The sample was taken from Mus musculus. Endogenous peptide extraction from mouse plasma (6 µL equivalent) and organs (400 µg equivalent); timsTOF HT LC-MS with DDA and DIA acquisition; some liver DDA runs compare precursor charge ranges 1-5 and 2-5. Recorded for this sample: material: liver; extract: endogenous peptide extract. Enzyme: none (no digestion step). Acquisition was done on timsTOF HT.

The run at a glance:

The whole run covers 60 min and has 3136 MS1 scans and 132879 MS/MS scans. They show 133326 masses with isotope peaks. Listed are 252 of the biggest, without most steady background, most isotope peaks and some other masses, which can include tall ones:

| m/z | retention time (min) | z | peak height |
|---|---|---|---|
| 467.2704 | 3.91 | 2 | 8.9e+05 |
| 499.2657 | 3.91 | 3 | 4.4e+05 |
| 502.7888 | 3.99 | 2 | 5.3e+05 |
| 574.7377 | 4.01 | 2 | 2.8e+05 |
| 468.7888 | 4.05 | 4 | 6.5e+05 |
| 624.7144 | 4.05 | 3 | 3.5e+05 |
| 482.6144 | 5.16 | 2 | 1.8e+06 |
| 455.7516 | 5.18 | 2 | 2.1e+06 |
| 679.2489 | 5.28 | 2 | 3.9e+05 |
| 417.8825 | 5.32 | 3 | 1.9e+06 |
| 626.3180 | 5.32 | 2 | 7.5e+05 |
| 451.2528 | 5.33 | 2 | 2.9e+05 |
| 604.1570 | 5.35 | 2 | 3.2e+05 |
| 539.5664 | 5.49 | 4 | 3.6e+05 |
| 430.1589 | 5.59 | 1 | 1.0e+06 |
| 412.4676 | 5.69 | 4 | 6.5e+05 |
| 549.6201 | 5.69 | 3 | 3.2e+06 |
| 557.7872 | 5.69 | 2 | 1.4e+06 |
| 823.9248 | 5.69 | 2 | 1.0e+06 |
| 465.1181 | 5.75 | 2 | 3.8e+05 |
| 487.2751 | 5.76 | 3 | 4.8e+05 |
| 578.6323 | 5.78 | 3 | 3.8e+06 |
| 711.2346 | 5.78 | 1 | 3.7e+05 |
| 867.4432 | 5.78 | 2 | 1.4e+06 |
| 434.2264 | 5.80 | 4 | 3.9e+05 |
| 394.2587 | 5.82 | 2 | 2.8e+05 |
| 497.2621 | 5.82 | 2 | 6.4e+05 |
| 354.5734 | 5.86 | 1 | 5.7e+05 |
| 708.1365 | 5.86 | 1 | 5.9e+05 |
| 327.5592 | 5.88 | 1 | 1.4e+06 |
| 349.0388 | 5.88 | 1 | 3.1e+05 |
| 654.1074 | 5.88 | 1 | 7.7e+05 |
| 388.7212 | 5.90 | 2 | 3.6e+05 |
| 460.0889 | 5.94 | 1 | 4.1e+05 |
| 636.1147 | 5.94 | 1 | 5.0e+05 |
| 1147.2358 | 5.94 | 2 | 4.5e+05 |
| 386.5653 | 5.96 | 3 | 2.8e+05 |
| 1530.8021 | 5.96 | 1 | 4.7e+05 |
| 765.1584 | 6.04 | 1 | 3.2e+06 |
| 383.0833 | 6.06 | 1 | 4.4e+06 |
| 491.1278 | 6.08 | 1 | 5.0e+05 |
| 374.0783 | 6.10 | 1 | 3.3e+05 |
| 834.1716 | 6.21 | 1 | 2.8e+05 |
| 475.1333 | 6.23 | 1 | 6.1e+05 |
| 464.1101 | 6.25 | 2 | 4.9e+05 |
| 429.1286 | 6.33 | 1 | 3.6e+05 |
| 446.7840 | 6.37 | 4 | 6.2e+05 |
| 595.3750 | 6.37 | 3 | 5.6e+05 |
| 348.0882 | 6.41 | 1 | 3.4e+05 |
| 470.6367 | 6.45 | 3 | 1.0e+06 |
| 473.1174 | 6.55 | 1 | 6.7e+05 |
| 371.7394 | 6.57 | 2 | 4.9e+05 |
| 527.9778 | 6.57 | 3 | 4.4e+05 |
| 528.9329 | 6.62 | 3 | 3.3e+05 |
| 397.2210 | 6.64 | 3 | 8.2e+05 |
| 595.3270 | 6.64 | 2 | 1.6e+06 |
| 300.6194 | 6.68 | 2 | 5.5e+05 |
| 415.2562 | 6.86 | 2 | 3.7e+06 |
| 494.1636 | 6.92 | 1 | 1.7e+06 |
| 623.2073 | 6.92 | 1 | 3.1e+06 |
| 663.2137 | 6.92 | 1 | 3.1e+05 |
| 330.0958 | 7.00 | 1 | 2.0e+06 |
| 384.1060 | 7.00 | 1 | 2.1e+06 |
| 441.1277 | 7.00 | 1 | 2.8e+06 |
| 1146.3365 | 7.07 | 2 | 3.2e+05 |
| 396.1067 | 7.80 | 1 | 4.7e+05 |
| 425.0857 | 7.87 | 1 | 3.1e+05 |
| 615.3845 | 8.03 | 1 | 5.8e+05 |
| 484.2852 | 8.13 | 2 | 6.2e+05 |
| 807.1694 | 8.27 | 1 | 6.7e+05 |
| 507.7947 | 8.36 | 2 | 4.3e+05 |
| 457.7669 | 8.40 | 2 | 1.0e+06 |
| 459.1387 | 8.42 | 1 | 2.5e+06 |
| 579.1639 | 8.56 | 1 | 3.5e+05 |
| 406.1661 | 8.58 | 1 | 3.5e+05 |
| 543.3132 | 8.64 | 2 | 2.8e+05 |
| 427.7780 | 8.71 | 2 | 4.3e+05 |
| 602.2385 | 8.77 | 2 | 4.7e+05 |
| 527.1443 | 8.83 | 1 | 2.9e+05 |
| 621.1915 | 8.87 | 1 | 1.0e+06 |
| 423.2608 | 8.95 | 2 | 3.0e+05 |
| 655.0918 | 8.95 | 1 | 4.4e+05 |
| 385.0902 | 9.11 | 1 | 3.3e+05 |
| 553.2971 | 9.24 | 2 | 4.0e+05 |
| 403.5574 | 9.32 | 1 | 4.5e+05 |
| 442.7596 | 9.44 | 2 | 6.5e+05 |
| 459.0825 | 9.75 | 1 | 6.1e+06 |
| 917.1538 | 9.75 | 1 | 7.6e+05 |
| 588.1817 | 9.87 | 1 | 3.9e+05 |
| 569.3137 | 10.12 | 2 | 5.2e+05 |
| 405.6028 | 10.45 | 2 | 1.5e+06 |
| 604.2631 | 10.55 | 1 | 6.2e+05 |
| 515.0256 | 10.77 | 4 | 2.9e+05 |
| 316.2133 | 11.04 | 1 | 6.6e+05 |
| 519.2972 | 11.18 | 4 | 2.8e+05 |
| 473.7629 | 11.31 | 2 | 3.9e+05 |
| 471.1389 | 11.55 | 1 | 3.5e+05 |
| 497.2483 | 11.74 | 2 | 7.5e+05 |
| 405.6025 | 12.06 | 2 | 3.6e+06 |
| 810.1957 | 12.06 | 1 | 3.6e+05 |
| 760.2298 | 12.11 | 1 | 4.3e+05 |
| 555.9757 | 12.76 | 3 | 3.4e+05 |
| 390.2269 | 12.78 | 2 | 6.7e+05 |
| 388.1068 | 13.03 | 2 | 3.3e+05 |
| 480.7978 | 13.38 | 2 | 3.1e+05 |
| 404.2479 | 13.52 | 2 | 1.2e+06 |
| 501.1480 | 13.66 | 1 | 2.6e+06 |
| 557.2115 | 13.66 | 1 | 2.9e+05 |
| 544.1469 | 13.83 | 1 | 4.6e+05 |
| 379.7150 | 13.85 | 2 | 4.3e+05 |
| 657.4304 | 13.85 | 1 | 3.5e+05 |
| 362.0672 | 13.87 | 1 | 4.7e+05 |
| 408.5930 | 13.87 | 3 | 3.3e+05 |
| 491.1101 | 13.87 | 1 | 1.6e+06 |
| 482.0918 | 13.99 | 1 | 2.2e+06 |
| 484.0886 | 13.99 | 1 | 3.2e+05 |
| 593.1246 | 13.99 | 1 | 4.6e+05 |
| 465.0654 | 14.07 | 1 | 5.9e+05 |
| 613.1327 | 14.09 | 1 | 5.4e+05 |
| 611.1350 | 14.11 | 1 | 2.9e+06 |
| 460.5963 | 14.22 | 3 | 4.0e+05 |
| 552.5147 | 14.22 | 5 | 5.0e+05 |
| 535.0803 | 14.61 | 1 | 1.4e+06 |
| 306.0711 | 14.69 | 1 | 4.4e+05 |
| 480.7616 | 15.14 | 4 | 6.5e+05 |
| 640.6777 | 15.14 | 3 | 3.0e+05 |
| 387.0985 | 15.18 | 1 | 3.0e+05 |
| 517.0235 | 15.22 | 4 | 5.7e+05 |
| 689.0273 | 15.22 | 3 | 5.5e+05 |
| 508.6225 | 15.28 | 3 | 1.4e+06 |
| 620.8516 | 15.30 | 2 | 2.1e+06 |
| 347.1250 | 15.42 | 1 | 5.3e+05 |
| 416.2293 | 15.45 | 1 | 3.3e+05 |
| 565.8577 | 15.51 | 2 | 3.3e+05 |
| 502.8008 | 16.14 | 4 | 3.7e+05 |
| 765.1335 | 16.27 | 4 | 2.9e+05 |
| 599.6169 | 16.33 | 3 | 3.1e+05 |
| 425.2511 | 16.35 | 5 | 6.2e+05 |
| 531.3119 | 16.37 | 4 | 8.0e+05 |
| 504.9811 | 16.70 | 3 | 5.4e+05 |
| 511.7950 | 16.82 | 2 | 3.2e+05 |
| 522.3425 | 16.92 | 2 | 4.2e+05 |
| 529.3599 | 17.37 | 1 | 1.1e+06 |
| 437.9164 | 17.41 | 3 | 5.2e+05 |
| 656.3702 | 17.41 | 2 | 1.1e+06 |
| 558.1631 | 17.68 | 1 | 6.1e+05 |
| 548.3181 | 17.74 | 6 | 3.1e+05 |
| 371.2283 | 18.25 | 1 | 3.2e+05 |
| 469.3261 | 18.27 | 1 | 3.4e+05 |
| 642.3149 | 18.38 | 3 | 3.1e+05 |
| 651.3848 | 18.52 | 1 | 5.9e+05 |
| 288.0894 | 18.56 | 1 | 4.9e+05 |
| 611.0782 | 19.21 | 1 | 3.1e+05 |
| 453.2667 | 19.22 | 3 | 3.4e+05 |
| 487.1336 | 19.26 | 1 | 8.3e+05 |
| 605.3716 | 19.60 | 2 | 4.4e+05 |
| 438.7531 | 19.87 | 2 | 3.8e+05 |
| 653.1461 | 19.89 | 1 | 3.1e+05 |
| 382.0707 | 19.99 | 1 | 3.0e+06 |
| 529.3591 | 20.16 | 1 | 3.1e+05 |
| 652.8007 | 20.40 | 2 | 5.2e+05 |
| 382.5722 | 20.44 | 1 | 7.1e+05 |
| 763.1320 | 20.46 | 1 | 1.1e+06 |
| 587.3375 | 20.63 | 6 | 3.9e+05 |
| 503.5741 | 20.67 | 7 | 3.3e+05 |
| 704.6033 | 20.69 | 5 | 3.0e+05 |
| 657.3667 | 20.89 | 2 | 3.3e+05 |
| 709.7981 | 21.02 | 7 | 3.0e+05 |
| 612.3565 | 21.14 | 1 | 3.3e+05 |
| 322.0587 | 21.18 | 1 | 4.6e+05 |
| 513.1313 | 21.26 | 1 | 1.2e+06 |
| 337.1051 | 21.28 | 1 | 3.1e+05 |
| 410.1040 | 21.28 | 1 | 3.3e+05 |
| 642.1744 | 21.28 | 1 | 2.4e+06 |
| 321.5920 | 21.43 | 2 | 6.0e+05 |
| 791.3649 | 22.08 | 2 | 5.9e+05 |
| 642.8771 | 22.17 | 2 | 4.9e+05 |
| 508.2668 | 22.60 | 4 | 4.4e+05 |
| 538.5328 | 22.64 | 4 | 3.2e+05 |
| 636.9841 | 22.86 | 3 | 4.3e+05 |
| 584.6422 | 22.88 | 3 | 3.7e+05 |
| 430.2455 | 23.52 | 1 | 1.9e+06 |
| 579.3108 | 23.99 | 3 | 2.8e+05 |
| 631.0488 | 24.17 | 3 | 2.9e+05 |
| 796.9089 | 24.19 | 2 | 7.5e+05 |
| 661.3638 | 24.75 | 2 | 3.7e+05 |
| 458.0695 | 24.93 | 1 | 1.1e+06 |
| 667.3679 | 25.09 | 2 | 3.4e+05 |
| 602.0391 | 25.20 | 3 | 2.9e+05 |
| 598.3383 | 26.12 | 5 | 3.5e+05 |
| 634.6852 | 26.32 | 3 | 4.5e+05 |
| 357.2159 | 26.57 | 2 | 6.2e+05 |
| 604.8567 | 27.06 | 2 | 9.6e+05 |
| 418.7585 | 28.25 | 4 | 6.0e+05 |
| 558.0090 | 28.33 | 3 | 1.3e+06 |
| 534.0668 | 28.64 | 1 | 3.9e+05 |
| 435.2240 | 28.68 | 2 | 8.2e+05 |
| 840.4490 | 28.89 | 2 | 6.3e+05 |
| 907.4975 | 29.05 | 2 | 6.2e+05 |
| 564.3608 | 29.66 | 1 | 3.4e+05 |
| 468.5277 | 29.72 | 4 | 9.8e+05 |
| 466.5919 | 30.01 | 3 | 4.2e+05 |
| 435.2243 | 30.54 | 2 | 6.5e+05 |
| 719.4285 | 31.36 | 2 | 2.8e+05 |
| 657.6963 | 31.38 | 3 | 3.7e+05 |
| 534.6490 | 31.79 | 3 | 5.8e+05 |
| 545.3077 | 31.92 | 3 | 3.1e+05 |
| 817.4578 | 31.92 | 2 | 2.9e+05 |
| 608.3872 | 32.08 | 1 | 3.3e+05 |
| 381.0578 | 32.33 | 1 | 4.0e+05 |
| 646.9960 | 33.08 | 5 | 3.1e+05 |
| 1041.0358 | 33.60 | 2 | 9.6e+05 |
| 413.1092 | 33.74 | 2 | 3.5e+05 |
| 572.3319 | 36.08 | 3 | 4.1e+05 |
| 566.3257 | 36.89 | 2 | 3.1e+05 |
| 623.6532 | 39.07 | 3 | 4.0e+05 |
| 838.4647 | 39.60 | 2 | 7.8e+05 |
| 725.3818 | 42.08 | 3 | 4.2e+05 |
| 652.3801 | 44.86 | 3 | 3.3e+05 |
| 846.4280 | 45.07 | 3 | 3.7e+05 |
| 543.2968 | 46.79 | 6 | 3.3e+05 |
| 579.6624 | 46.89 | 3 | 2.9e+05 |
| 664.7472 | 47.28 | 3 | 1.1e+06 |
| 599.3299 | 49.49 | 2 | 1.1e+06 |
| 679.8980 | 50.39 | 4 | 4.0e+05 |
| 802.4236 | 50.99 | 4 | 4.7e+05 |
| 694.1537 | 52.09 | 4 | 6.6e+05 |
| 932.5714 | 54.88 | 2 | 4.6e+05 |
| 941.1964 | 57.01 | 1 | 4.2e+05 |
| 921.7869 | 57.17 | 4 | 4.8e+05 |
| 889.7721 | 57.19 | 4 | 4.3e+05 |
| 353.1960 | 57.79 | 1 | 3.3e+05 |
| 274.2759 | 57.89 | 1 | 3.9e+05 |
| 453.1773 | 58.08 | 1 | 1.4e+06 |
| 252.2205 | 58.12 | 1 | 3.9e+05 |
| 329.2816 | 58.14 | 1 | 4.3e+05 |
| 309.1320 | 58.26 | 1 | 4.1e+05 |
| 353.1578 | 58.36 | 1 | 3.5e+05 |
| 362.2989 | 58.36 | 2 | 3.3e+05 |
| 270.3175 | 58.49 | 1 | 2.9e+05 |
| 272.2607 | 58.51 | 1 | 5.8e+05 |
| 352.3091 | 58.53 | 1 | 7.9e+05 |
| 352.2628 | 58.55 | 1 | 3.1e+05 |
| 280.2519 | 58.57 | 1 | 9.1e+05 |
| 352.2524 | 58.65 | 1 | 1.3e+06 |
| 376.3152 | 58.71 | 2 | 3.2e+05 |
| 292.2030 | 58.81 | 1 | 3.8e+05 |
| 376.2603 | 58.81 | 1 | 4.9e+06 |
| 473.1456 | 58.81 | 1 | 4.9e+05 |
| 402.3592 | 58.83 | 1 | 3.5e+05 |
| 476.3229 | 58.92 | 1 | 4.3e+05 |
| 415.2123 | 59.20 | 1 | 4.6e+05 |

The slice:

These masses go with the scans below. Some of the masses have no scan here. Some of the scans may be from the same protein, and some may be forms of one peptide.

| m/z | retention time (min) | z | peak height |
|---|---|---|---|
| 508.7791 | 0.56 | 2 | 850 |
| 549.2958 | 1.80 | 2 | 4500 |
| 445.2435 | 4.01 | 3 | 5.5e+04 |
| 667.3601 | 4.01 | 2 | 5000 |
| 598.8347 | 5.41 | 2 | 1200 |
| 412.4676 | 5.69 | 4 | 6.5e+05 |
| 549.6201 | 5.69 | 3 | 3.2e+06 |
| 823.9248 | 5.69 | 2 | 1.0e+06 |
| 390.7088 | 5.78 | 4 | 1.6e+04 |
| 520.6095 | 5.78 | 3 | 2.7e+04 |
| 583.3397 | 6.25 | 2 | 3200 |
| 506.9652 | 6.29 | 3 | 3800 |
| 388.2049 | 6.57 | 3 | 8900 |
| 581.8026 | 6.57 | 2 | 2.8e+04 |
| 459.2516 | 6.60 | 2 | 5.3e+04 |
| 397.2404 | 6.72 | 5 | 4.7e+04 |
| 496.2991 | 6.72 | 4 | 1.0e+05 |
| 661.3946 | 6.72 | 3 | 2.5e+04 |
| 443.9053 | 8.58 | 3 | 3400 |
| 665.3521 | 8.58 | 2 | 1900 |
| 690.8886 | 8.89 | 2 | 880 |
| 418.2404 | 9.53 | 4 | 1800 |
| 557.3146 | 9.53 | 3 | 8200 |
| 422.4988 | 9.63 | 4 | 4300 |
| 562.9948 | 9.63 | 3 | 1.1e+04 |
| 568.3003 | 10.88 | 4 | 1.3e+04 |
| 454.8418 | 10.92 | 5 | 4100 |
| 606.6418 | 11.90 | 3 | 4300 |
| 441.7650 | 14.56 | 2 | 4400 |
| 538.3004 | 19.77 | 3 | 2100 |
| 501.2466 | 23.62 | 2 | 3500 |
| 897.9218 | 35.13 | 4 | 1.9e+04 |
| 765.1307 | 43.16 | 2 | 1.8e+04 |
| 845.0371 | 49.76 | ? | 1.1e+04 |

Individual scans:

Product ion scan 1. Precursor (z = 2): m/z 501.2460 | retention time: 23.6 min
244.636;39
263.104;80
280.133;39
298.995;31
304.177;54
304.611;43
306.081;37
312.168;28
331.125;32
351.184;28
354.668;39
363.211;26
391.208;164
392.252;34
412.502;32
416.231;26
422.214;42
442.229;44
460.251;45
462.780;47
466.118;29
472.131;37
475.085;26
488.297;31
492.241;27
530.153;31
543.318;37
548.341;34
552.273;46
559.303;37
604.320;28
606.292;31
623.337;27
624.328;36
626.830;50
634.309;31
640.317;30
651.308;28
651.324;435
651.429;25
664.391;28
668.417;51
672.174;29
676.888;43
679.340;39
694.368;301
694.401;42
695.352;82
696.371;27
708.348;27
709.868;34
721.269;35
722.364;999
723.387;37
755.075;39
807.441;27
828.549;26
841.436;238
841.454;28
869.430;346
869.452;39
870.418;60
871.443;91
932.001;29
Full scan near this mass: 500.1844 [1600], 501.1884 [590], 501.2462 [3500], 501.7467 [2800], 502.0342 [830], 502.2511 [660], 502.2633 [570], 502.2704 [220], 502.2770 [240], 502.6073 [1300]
Top candidate: RFSPYAFN, 99%
Interpreted peaks: {"b6": 722.364, "b5": 651.324, "b7": 869.430, "a6": 694.368, "a7": 841.436, "b3": 391.208, "y2-NH3": 263.104, "b2": 304.177, "y2": 280.133, "b4^2+": 244.636, "b5-NH3": 634.309, "prec-H2O^2+": 492.241, "a3": 363.211}

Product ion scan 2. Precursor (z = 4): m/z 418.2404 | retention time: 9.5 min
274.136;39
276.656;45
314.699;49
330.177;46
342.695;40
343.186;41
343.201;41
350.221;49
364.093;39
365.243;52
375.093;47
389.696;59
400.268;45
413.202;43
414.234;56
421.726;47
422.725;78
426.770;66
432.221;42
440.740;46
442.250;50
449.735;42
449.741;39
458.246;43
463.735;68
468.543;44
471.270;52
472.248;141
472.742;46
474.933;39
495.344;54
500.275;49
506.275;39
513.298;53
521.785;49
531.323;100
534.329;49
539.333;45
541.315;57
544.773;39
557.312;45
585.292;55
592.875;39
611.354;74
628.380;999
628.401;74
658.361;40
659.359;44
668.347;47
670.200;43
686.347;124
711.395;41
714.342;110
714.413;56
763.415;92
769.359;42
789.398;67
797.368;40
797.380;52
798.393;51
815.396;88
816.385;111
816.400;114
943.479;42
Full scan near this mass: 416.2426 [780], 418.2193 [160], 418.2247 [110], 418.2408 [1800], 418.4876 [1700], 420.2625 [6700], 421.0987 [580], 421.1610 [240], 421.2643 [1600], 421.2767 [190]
Top candidate: KEGIREETVPLRKD, 90%
Interpreted peaks: {"y5": 628.380, "b8^2+": 472.248, "y4": 531.323, "y5-NH3": 611.354, "b8-NH3^2+": 463.735, "internal PLRK": 495.344, "y5^2+": 314.699, "b9^2+": 521.785, "b7^2+": 421.726, "prec^3+": 557.312, "b7-NH3^2+": 413.202, "b8": 943.479}

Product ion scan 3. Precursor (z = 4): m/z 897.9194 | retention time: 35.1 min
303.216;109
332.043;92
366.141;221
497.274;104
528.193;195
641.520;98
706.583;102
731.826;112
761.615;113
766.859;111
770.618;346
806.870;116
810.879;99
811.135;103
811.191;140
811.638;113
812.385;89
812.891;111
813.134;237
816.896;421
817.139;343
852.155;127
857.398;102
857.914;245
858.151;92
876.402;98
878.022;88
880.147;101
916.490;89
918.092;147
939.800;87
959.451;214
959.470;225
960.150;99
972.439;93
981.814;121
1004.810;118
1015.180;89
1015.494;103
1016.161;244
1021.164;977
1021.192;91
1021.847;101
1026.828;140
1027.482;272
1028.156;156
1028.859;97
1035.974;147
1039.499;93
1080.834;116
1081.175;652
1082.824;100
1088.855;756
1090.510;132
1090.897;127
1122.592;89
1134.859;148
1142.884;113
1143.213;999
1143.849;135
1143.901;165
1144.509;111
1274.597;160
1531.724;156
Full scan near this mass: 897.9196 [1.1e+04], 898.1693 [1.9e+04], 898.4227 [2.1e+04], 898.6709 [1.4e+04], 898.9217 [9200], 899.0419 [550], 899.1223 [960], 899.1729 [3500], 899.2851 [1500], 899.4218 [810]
Top candidate: no confident match

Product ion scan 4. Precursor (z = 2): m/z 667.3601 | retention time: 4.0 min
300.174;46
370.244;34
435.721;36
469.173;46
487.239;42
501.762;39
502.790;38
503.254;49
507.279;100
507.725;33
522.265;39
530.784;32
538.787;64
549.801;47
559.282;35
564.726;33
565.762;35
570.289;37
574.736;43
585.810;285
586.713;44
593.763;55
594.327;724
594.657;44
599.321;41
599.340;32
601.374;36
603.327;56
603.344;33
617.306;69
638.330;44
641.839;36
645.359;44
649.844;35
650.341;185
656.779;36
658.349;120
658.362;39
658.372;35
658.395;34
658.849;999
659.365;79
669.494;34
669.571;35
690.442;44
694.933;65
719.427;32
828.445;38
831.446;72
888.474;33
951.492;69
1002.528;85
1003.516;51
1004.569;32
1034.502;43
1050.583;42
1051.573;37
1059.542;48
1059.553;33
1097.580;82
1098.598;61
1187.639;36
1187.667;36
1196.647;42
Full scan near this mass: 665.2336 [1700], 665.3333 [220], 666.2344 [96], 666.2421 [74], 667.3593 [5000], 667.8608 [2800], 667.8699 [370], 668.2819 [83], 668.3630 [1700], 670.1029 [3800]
Top candidate: HVNRPINGNGKQ, 99%
Interpreted peaks: {"prec-NH3^2+": 658.849, "b11^2+": 594.327, "b11-NH3^2+": 585.810, "prec-H2O^2+": 658.349, "b4": 507.279, "b9": 1002.528, "y10": 1097.580, "b7": 831.446, "y6": 617.306, "y5": 503.254, "b10": 1059.542, "y11": 1196.647, "b9^2+": 501.762, "b11": 1187.639, "b8": 888.474}

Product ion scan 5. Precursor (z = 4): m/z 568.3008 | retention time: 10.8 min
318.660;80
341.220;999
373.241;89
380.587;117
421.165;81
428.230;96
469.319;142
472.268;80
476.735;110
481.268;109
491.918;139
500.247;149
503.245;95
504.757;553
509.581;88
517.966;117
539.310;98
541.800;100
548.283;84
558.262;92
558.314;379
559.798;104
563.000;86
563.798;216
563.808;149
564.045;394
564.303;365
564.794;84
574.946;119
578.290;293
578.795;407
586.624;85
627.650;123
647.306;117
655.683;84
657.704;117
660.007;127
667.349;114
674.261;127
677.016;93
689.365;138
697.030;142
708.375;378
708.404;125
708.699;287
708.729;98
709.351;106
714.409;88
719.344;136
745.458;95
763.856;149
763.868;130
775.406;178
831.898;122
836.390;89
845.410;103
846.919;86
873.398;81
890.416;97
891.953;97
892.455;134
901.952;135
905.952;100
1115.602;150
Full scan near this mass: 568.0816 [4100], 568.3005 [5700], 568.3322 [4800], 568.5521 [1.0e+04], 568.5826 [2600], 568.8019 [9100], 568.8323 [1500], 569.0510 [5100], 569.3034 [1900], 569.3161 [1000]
Top candidate: FGTQREGNHKPGTDYLKPPK, 99%
Interpreted peaks: {"y3": 341.220, "b10^2+ isotope": 578.795, "prec-NH3^4+": 564.045, "y10^2+": 558.314, "y19^3+": 708.375, "b10^2+": 578.290, "b19^3+": 708.699, "prec-H2O^4+": 563.798, "y10": 1115.602, "y4": 469.319, "y18^3+": 689.365, "b6": 719.344, "internal PGTDYL": 647.306, "y8^2+": 481.268, "b8": 890.416, "y6": 745.458, "y6^2+": 373.241, "b15-NH3^2+": 836.390, "y17^3+": 655.683, "b8-NH3": 873.398, "y8-H2O^2+": 472.268}

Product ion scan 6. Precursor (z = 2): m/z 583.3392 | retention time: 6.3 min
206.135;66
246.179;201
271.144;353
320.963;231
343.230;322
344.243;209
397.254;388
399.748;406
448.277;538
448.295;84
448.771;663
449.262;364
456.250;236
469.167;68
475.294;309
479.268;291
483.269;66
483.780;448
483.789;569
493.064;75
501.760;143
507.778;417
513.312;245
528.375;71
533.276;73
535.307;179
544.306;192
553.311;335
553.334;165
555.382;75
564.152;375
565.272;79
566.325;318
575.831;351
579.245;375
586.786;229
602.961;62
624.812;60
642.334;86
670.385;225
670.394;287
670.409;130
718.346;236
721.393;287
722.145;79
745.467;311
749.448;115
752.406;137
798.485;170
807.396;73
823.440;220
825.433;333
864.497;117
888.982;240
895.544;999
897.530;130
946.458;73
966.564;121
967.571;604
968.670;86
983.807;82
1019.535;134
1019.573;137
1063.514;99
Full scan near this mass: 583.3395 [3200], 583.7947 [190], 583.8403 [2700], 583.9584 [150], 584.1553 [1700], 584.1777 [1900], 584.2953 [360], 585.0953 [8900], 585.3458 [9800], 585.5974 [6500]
Top candidate: AQAPKGAQAPVK, 99%
Interpreted peaks: {"y9": 895.544, "y10^2+": 483.789, "y9^2+": 448.277, "y8^2+": 399.748, "b3": 271.144, "b6": 553.311, "y3": 343.230, "b5-NH3": 479.268, "y7": 670.385, "b9": 823.440, "y2": 246.179, "b6-H2O": 535.307, "y8": 798.485, "b8": 752.406, "b11": 1019.573, "y10": 966.564}

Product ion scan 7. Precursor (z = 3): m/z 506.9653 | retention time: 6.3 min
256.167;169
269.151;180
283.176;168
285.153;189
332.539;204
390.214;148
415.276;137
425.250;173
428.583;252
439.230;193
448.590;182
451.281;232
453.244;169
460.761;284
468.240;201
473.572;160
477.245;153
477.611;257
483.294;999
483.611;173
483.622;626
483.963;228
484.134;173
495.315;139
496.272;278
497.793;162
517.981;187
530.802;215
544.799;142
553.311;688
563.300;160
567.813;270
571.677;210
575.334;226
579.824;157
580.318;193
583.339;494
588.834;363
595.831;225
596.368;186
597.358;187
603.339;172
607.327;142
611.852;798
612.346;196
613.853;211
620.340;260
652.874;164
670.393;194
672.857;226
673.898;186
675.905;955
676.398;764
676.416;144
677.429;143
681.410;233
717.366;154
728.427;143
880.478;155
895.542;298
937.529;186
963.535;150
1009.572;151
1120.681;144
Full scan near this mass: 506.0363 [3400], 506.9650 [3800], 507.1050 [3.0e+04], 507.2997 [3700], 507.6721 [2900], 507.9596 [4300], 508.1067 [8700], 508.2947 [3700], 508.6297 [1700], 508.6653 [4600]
Top candidate: APKGAQAPKGAQAPVK, 99%
Interpreted peaks: {"y14^2+": 675.905, "y13^2+": 611.852, "b6": 553.311, "y12^2+": 583.339, "b13^2+": 588.834, "y9": 895.542, "y7": 670.393, "b13-NH3^2+": 580.318, "b5": 425.250, "y13-NH3^2+": 603.339, "internal PKG": 283.176, "b13-H2O^2+": 579.824, "b12-NH3^2+": 544.799, "b7-NH3": 607.327}

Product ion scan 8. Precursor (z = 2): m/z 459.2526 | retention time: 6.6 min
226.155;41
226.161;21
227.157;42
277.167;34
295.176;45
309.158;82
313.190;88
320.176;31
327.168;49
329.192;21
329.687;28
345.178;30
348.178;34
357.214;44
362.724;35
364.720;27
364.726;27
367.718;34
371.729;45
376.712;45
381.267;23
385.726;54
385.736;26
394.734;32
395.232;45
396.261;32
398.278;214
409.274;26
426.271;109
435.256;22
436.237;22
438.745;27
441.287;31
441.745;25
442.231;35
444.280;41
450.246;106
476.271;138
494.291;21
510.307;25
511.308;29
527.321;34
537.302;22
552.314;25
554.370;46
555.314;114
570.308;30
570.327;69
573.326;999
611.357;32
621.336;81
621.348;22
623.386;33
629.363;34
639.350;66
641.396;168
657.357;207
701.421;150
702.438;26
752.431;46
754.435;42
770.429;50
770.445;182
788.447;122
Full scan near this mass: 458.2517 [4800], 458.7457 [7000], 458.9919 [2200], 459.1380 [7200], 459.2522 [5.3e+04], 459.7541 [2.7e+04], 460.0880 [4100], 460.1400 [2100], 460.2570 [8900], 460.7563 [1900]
Top candidate: (ac)-SSKPKSLE, 99%
Interpreted peaks: {"y5": 573.326, "b6": 657.357, "b7": 770.445, "y6": 701.421, "y4": 476.271, "y7": 788.447, "y5-H2O": 555.314, "internal PKSL": 426.271, "prec-H2O^2+": 450.246, "internal SKP": 313.190, "b5": 570.327, "b6-H2O": 639.350, "b7^2+": 385.726, "b3-H2O": 327.168, "b7-H2O": 752.431, "internal SKP-H2O": 295.176, "internal KP": 226.155, "b4": 442.231, "a6": 629.363, "y3": 348.178, "y7^2+": 394.734, "b6-H2O^2+": 320.176, "b3": 345.178, "b5-H2O": 552.314}

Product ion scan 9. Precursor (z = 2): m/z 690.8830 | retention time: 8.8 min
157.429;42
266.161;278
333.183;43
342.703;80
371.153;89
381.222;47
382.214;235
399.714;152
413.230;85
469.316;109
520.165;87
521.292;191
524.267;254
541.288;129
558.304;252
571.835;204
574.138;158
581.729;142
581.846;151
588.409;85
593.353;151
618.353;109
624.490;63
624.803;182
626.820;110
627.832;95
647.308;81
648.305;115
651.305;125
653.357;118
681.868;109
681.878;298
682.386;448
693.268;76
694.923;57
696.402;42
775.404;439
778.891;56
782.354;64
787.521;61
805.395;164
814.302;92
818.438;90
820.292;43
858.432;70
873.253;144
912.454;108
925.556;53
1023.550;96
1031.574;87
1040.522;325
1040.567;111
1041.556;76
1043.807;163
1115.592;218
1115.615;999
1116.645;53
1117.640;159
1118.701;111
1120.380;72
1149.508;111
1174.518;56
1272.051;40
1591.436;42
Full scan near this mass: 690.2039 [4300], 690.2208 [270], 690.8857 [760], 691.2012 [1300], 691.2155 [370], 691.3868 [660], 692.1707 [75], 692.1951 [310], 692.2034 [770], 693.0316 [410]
Compared with scan 5, this peptide measures about 889.42 Da lighter. The peaks in common include scan 5's y4, y10 and y10^2+.
Top candidate: HKPGTDYLKPPK, 65%; alternatively none of these, 35%
Interpreted peaks: {"y10": 1115.615, "prec-NH3^2+": 682.386, "prec-H2O^2+": 681.878, "b2": 266.161, "y10^2+": 558.304, "b5": 521.292, "b9": 1040.567, "y4": 469.316, "b8": 912.454, "internal PGTDYL": 647.308, "b7-NH3": 782.354}

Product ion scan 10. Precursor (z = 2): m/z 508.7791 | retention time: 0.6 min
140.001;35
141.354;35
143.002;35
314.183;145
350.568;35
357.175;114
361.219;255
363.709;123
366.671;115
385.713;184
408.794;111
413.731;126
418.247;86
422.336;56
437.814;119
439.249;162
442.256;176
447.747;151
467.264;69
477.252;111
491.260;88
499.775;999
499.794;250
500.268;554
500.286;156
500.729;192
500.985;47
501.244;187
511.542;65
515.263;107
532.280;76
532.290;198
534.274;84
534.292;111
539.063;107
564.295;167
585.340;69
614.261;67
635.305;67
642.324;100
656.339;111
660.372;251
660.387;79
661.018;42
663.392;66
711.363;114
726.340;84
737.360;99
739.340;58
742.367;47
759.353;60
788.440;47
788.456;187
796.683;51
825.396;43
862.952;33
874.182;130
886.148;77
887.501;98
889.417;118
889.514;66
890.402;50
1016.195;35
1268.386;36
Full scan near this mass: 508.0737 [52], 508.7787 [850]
Top candidate: EVQKNGRVS, 99%
Interpreted peaks: {"prec-H2O^2+": 499.775, "prec-NH3^2+": 500.268, "y3": 361.219, "y6": 660.372, "y7-H2O^2+": 385.713, "b8-NH3^2+": 447.747, "b3": 357.175, "b6": 656.339, "y5-NH3": 515.263, "y8": 887.501, "y4": 418.247, "y5": 532.280, "b4-H2O": 467.264, "y7": 788.440}

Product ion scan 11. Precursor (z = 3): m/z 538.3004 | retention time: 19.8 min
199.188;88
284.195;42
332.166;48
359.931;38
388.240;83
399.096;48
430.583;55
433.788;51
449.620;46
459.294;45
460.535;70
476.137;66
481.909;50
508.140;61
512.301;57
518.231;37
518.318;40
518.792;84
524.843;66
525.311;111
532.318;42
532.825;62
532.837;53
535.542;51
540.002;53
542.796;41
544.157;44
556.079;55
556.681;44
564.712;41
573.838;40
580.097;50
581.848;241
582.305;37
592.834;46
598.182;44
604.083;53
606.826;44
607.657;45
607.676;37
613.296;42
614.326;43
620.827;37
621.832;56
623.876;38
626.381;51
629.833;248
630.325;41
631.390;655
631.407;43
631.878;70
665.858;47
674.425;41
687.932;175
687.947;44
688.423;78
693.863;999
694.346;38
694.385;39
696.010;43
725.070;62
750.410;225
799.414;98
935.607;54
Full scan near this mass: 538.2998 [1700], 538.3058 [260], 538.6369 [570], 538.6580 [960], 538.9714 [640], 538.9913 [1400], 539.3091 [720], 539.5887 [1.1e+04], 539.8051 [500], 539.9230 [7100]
Top candidate: IIGAPFSKGQPRGGVE, 90%
Interpreted peaks: {"y14^2+": 693.863, "y12^2+": 629.833, "y15^2+": 750.410, "y8": 799.414, "y6": 614.326, "b3": 284.195, "y12-H2O^2+": 620.827}

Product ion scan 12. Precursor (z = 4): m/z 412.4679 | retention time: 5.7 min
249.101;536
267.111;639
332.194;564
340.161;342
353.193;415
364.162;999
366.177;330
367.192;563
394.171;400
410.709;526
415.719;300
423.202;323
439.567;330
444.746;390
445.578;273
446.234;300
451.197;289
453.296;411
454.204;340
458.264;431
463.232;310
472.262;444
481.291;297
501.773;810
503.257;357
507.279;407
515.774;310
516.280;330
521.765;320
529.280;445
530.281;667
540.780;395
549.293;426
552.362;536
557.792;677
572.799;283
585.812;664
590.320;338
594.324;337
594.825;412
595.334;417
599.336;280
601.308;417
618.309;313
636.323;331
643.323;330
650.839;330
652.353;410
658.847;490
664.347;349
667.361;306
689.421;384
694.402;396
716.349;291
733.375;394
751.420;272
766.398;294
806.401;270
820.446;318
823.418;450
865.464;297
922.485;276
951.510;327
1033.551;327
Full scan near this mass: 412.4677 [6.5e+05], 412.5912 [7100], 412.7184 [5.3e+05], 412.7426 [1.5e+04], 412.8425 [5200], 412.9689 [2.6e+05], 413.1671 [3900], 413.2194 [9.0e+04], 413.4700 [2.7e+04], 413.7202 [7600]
Top candidate: SPEHVNRPINGNGKQ, 99%
Interpreted peaks: {"y3": 332.194, "b7^2+": 410.709, "y12-NH3^2+": 658.847, "y10^2+": 549.293, "b11^2+": 601.308, "y10-NH3^2+": 540.780, "y5": 503.257, "y11-NH3^2+": 590.320, "b9^2+ isotope": 516.280, "a4": 423.202, "b9^2+": 515.774, "y12^2+": 667.361, "y4": 446.234, "b4": 451.197, "b10^2+": 572.799}

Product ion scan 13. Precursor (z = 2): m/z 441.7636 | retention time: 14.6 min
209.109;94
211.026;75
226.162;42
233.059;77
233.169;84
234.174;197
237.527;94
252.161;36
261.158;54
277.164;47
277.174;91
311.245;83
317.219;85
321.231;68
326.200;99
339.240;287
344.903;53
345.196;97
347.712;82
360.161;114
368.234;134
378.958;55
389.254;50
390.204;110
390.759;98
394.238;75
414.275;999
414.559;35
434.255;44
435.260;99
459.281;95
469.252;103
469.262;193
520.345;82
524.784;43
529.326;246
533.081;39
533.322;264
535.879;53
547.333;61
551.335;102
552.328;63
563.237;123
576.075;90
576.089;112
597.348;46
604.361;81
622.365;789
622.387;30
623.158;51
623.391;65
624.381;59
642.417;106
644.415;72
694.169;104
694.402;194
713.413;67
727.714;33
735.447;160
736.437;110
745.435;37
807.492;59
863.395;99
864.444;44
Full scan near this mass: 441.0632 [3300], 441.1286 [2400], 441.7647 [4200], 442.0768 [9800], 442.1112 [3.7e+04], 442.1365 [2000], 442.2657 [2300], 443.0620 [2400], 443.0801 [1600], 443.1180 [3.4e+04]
Top candidate: FIAHPKLG, 99%
Interpreted peaks: {"y4": 414.275, "y6": 622.365, "internal PKL": 339.240, "b6": 694.402, "y7": 735.447, "y7^2+": 368.234, "b4": 469.252, "y5": 551.335, "y3": 317.219, "a2": 233.169, "b6^2+": 347.712, "b7": 807.492, "b2": 261.158, "internal AHPK": 434.255}

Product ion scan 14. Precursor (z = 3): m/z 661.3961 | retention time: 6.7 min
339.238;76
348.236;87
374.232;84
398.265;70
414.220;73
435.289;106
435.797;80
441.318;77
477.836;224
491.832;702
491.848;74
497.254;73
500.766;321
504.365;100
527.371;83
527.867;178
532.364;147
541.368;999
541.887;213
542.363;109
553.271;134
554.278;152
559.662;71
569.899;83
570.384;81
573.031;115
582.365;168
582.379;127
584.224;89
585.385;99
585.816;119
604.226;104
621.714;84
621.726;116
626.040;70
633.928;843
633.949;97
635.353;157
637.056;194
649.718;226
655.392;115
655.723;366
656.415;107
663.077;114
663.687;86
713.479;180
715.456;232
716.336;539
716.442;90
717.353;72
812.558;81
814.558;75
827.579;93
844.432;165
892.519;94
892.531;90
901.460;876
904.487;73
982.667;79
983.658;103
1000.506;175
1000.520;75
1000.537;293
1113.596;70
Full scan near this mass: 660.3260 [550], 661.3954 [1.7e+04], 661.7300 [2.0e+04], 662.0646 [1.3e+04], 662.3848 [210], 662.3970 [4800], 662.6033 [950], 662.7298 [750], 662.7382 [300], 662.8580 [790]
Top candidate: AKRTKKVGIVGKYGTRYG, 99%
Interpreted peaks: {"b10^2+": 541.368, "y8": 901.460, "b12^2+": 633.928, "b9^2+": 491.832, "y6": 716.336, "prec-NH3^3+": 655.723, "y9^2+": 500.766, "b13^2+": 715.456, "b6": 713.479, "y7": 844.432, "y12^2+": 635.353, "b10-H2O^2+": 532.364, "y5": 553.271, "y11^2+": 585.816, "prec-H2O^3+": 655.392, "b8^2+": 435.289, "b5": 585.385, "b6-H2O^2+": 348.236, "b7": 812.558, "b9": 982.667, "y9": 1000.520, "b7-NH3^2+": 398.265, "y10": 1113.596}

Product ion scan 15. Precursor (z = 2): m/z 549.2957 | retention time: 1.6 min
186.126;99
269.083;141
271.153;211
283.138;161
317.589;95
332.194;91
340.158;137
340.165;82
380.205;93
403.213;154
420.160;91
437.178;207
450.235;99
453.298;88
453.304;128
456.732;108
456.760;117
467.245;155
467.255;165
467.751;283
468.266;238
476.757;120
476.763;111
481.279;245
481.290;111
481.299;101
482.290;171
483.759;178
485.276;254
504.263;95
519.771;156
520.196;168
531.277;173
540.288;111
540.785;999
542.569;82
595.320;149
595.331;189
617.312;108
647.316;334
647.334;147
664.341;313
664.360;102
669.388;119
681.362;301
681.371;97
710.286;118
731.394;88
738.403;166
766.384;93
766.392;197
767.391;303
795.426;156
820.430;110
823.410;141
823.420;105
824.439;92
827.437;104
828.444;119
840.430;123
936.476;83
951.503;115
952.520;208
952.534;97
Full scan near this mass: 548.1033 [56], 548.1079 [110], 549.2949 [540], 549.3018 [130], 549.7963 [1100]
Compared with scan 4, the neutral mass is about 236.13 Da lighter. Shared peaks include that scan's y6. Shifted by that mass: scan 4's b4 to 271.153 (b2 here), b7 to 595.331 (b5 here), b9 to 766.392 (b7 here), b10 to 823.420 (b8 here), b11 to 951.503 (b9 here).
Top candidate: NRPINGNGKQ, 99%
Interpreted peaks: {"prec-NH3^2+": 540.785, "b9-NH3^2+": 467.751, "b2": 271.153, "b7": 766.392, "b5": 595.331, "y9-NH3^2+": 483.759, "a7": 738.403, "b9-H2O^2+": 467.255, "a8": 795.426, "b8-H2O^2+": 403.213, "b9": 951.503, "b4": 481.290, "prec-H2O^2+": 540.288, "y6": 617.312, "b8": 823.420, "y8": 827.437, "y3": 332.194}

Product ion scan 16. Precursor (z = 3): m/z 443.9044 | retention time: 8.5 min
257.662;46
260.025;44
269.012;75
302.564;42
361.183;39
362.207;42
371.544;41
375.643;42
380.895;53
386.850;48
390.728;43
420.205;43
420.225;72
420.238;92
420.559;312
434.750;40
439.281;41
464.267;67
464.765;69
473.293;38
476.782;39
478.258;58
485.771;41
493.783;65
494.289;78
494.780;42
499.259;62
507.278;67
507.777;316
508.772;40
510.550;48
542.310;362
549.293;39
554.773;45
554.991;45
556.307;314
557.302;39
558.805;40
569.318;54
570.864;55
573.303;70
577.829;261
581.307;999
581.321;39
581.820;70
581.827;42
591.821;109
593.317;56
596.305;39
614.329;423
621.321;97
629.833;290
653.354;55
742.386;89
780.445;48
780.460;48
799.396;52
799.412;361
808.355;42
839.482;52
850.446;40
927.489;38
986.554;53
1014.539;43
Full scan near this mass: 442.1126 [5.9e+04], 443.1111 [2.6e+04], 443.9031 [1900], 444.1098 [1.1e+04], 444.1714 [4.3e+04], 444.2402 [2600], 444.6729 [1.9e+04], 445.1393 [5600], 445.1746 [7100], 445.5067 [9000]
Against scan 11, this peptide measures about 283.19 Da lighter. The peaks in common include that scan's y6, y8 and y12^2+.
Top candidate: APFSKGQPRGGVE, 99%
Interpreted peaks: {"y11^2+": 581.307, "y6": 614.329, "y8": 799.412, "y10^2+": 507.777, "y12^2+": 629.833, "b12^2+": 591.821, "y12-NH3^2+": 621.321, "y7": 742.386, "y12^3+": 420.225, "y5-H2O": 499.259, "y10": 1014.539}

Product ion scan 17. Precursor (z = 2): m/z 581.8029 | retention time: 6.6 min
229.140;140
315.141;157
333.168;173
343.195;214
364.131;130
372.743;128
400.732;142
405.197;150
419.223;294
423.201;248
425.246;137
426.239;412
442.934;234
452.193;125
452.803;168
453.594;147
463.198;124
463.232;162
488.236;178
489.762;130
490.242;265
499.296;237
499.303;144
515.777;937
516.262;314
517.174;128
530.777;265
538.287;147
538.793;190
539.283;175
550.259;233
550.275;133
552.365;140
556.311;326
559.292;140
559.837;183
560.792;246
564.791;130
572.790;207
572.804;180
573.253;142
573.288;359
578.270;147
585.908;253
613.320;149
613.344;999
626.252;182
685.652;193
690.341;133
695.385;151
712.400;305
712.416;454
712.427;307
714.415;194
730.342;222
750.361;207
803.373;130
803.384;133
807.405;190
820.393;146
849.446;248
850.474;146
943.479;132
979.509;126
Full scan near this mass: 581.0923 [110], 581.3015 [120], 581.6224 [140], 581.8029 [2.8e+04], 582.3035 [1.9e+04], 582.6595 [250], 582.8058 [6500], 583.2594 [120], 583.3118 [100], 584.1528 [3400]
Top candidate: SPEHVNRPIN, 99%
Interpreted peaks: {"y5": 613.344, "b9^2+": 515.777, "y6": 712.416, "prec-NH3^2+": 573.288, "y4": 499.296, "b5": 550.259, "y3": 343.195, "prec-H2O^2+": 572.790, "y9^2+ isotope": 538.793, "internal PEHV": 463.232, "y6-NH3": 695.385, "y9^2+": 538.287, "b7": 820.393, "y7^2+": 425.246, "b7-NH3": 803.384, "y8^2+": 489.762}

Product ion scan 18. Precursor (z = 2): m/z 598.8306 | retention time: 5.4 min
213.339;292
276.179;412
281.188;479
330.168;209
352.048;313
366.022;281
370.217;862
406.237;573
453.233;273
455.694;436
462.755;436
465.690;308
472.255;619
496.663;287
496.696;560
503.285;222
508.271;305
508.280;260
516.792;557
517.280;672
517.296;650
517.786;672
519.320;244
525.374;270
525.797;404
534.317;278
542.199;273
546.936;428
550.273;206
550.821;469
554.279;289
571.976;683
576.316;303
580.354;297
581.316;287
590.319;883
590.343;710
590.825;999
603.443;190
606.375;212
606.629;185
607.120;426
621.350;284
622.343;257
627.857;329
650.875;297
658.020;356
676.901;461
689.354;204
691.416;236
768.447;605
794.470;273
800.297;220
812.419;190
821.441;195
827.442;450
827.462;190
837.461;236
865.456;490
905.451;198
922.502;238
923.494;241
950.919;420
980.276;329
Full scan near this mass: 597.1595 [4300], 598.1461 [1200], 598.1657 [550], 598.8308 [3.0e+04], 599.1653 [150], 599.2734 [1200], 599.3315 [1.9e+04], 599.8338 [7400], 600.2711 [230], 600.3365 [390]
Compared with scan 15, the neutral mass is about 99.07 Da heavier. The peaks in common include scan 15's y8. Moved by the same mass: scan 15's b2 to 370.217 (b3 here), b4 to 580.354 (b5 here), b7 to 865.456 (b8 here), b8 to 922.502 (b9 here).
Top candidate: VNRPINGNGKQ, 95%
Interpreted peaks: {"prec-NH3^2+ isotope": 590.825, "prec-NH3^2+": 590.319, "b3": 370.217, "b10-NH3^2+": 517.280, "b10-NH3^2+ isotope": 517.786, "b10-H2O^2+ isotope": 517.296, "b10-H2O^2+": 516.792, "b8": 865.456, "y8": 827.442, "b10^2+": 525.797, "b5": 580.354, "b9-NH3^2+": 453.233, "b9": 922.502, "b9-NH3": 905.451}

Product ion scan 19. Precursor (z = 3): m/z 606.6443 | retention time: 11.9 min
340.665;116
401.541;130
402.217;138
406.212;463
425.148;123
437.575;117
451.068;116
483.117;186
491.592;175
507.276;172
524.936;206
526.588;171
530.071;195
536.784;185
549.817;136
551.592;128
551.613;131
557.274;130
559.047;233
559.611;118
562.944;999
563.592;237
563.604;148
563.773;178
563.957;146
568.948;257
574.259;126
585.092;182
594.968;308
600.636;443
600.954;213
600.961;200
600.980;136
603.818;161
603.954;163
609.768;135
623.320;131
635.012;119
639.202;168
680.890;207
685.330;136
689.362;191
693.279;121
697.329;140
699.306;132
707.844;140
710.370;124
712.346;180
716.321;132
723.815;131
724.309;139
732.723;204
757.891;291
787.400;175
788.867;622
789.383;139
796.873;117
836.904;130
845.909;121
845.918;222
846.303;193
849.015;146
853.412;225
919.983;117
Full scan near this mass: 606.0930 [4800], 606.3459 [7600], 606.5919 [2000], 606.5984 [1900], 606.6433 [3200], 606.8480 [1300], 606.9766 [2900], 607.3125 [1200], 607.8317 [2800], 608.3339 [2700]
Top candidate: KLKETEYDVRDHGDL, 90%
Interpreted peaks: {"y13^2+": 788.867, "y7^2+": 406.212, "prec-H2O^3+": 600.636, "b12^2+": 757.891, "b11^2+": 689.362, "y6": 712.346, "y14-NH3^2+": 836.904, "internal DHGD": 425.148}

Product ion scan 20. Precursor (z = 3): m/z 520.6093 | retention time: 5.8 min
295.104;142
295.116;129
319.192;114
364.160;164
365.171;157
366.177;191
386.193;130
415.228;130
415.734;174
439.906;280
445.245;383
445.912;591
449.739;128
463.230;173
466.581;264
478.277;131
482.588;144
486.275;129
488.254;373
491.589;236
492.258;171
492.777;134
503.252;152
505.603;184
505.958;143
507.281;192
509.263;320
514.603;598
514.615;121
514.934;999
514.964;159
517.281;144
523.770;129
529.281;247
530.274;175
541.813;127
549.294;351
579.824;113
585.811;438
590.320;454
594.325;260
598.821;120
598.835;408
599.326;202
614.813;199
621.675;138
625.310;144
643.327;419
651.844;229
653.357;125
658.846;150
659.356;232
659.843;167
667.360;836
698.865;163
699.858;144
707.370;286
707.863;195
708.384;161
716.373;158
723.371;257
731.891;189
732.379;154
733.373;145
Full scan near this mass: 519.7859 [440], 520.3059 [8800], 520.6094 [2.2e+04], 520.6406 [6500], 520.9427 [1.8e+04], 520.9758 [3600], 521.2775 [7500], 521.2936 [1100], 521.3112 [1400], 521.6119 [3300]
Relative to scan 12, this peptide measures about 87.04 Da lighter. The peaks in common include scan 12's y5, y10^2+ and y12^2+. Moved by the same mass, divided by the ion's charge: scan 12's b4 to 364.160 (b3 here), b10^2+ to 529.281 (b9^2+ here).
Top candidate: PEHVNRPINGNGKQ, 99%
Interpreted peaks: {"prec-NH3^3+": 514.934, "y12^2+": 667.360, "prec-H2O^3+": 514.603, "y11-NH3^2+": 590.320, "b12^2+": 643.327, "y11^2+": 598.835, "y12^3+": 445.245, "y13^3+": 488.254, "y10^2+": 549.294, "b13^2+": 707.370, "y13-NH3^2+": 723.371, "b9^2+": 529.281, "b11^2+": 614.813, "internal HVNR": 507.281, "internal EHV": 366.177, "b4": 463.230, "b3": 364.160, "b13-NH3^2+": 698.865, "y5": 503.252, "y12-NH3^2+": 658.846, "b6": 733.373}

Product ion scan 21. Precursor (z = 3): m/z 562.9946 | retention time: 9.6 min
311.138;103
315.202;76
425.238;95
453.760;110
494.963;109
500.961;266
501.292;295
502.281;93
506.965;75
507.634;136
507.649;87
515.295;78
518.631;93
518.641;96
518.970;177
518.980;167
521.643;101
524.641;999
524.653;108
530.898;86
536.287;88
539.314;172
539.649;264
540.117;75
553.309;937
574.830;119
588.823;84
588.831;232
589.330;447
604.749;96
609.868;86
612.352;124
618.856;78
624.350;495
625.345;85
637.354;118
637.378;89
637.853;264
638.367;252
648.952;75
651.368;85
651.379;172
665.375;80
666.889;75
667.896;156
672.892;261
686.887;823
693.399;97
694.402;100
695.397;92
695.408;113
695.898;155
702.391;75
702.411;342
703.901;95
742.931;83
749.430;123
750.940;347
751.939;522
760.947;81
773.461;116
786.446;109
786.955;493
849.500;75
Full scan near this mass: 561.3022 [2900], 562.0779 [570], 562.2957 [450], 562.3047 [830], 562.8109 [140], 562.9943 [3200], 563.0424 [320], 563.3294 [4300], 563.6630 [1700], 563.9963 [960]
Compared with scan 7, the neutral mass is about 168.09 Da heavier. Recurring here: scan 7's b6 and b13^2+. Shifted by that mass, divided by the ion's charge: scan 7's y13^2+ to 695.898 (y15^2+ here).
Top candidate: APKGAQAPKGAQAPVKAP, 99%
Interpreted peaks: {"b6": 553.309, "b15^2+": 686.887, "b7": 624.350, "b16^2+": 750.940, "y17^3+ isotope": 539.649, "b13^2+": 588.831, "y17^3+": 539.314, "y15^2+": 695.898, "b14^2+": 637.354, "b10^2+": 453.760, "b17^2+": 786.446, "y7-NH3": 693.399, "b6-NH3": 536.287, "y3": 315.202, "y16^3+": 506.965, "b9": 849.500}

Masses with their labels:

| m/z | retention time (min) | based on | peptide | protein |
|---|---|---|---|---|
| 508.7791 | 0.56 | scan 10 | EVQKNGRVS | Arg1 |
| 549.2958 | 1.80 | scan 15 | NRPINGNGKQ | Gstp1 (or a close relative) |
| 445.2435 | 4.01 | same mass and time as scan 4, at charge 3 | HVNRPINGNGKQ | Gstp1 (or a close relative) |
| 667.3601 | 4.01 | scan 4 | HVNRPINGNGKQ | Gstp1 (or a close relative) |
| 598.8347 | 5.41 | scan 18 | VNRPINGNGKQ | Gstp1 (or a close relative) |
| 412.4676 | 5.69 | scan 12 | SPEHVNRPINGNGKQ | Gstp1 (or a close relative) |
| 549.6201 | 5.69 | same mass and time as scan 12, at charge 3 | SPEHVNRPINGNGKQ | Gstp1 (or a close relative) |
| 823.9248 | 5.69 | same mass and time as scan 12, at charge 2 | SPEHVNRPINGNGKQ | Gstp1 (or a close relative) |
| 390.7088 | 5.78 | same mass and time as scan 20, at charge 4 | PEHVNRPINGNGKQ | Gstp1 (or a close relative) |
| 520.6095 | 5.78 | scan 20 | PEHVNRPINGNGKQ | Gstp1 (or a close relative) |
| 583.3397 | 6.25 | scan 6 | AQAPKGAQAPVK | Rpl29 |
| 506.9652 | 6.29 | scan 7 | APKGAQAPKGAQAPVK | Rpl29 |
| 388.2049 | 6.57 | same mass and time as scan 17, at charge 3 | SPEHVNRPIN | Gstp1 (or a close relative) |
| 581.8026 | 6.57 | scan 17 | SPEHVNRPIN | Gstp1 (or a close relative) |
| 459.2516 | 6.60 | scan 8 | (ac)-SSKPKSLE | Arg1 |
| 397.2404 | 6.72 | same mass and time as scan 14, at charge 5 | AKRTKKVGIVGKYGTRYG | Rpl37a |
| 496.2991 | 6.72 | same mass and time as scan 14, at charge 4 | AKRTKKVGIVGKYGTRYG | Rpl37a |
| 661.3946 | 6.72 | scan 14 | AKRTKKVGIVGKYGTRYG | Rpl37a |
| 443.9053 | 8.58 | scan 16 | APFSKGQPRGGVE | Arg1 |
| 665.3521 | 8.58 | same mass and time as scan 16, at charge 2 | APFSKGQPRGGVE | Arg1 |
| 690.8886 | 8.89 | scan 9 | HKPGTDYLKPPK (uncertain) | Arg1, if the peptide is right |
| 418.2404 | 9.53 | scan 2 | KEGIREETVPLRKD | Psmb1 |
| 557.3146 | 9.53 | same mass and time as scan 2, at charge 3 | KEGIREETVPLRKD | Psmb1 |
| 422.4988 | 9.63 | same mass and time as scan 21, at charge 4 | APKGAQAPKGAQAPVKAP | Rpl29 |
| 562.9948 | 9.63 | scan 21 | APKGAQAPKGAQAPVKAP | Rpl29 |
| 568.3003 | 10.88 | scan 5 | FGTQREGNHKPGTDYLKPPK | Arg1 |
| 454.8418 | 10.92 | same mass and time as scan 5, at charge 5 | FGTQREGNHKPGTDYLKPPK | Arg1 |
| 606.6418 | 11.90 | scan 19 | KLKETEYDVRDHGDL | Arg1 |
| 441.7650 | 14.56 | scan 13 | FIAHPKLG | Rpl29 |
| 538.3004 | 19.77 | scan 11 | IIGAPFSKGQPRGGVE | Arg1 |
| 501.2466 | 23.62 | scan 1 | RFSPYAFN | Psmb1 |
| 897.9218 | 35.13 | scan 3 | unlabelled | - |
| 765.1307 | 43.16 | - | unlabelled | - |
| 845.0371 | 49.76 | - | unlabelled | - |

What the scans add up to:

- Scans 1 and 2: 2 peptides of Proteasome subunit beta type-1 (Psmb1, O09061). These scans cover residues 28-35 and 227-240 of its 240 residues.
- Scans 4, 12, 15, 17, 18 and 20: 6 peptides of Glutathione S-transferase P 1 (Gstp1, P19157). These scans cover residues 196-210 of its 210 residues. Each could also come from a close relative.
- Scans 5, 8, 10, 11, 16 and 19: 6 peptides of Arginase-1 (Arg1, Q61176). These scans cover residues 2-25, 39-53, 86-94 and 304-323 of its 323 residues. Scan 9 may belong here too.
- Scans 6, 7, 13 and 21: 4 peptides of Large ribosomal subunit protein eL29 (Rpl29, P47915). These scans cover residues 96-103 and 143-160 of its 160 residues.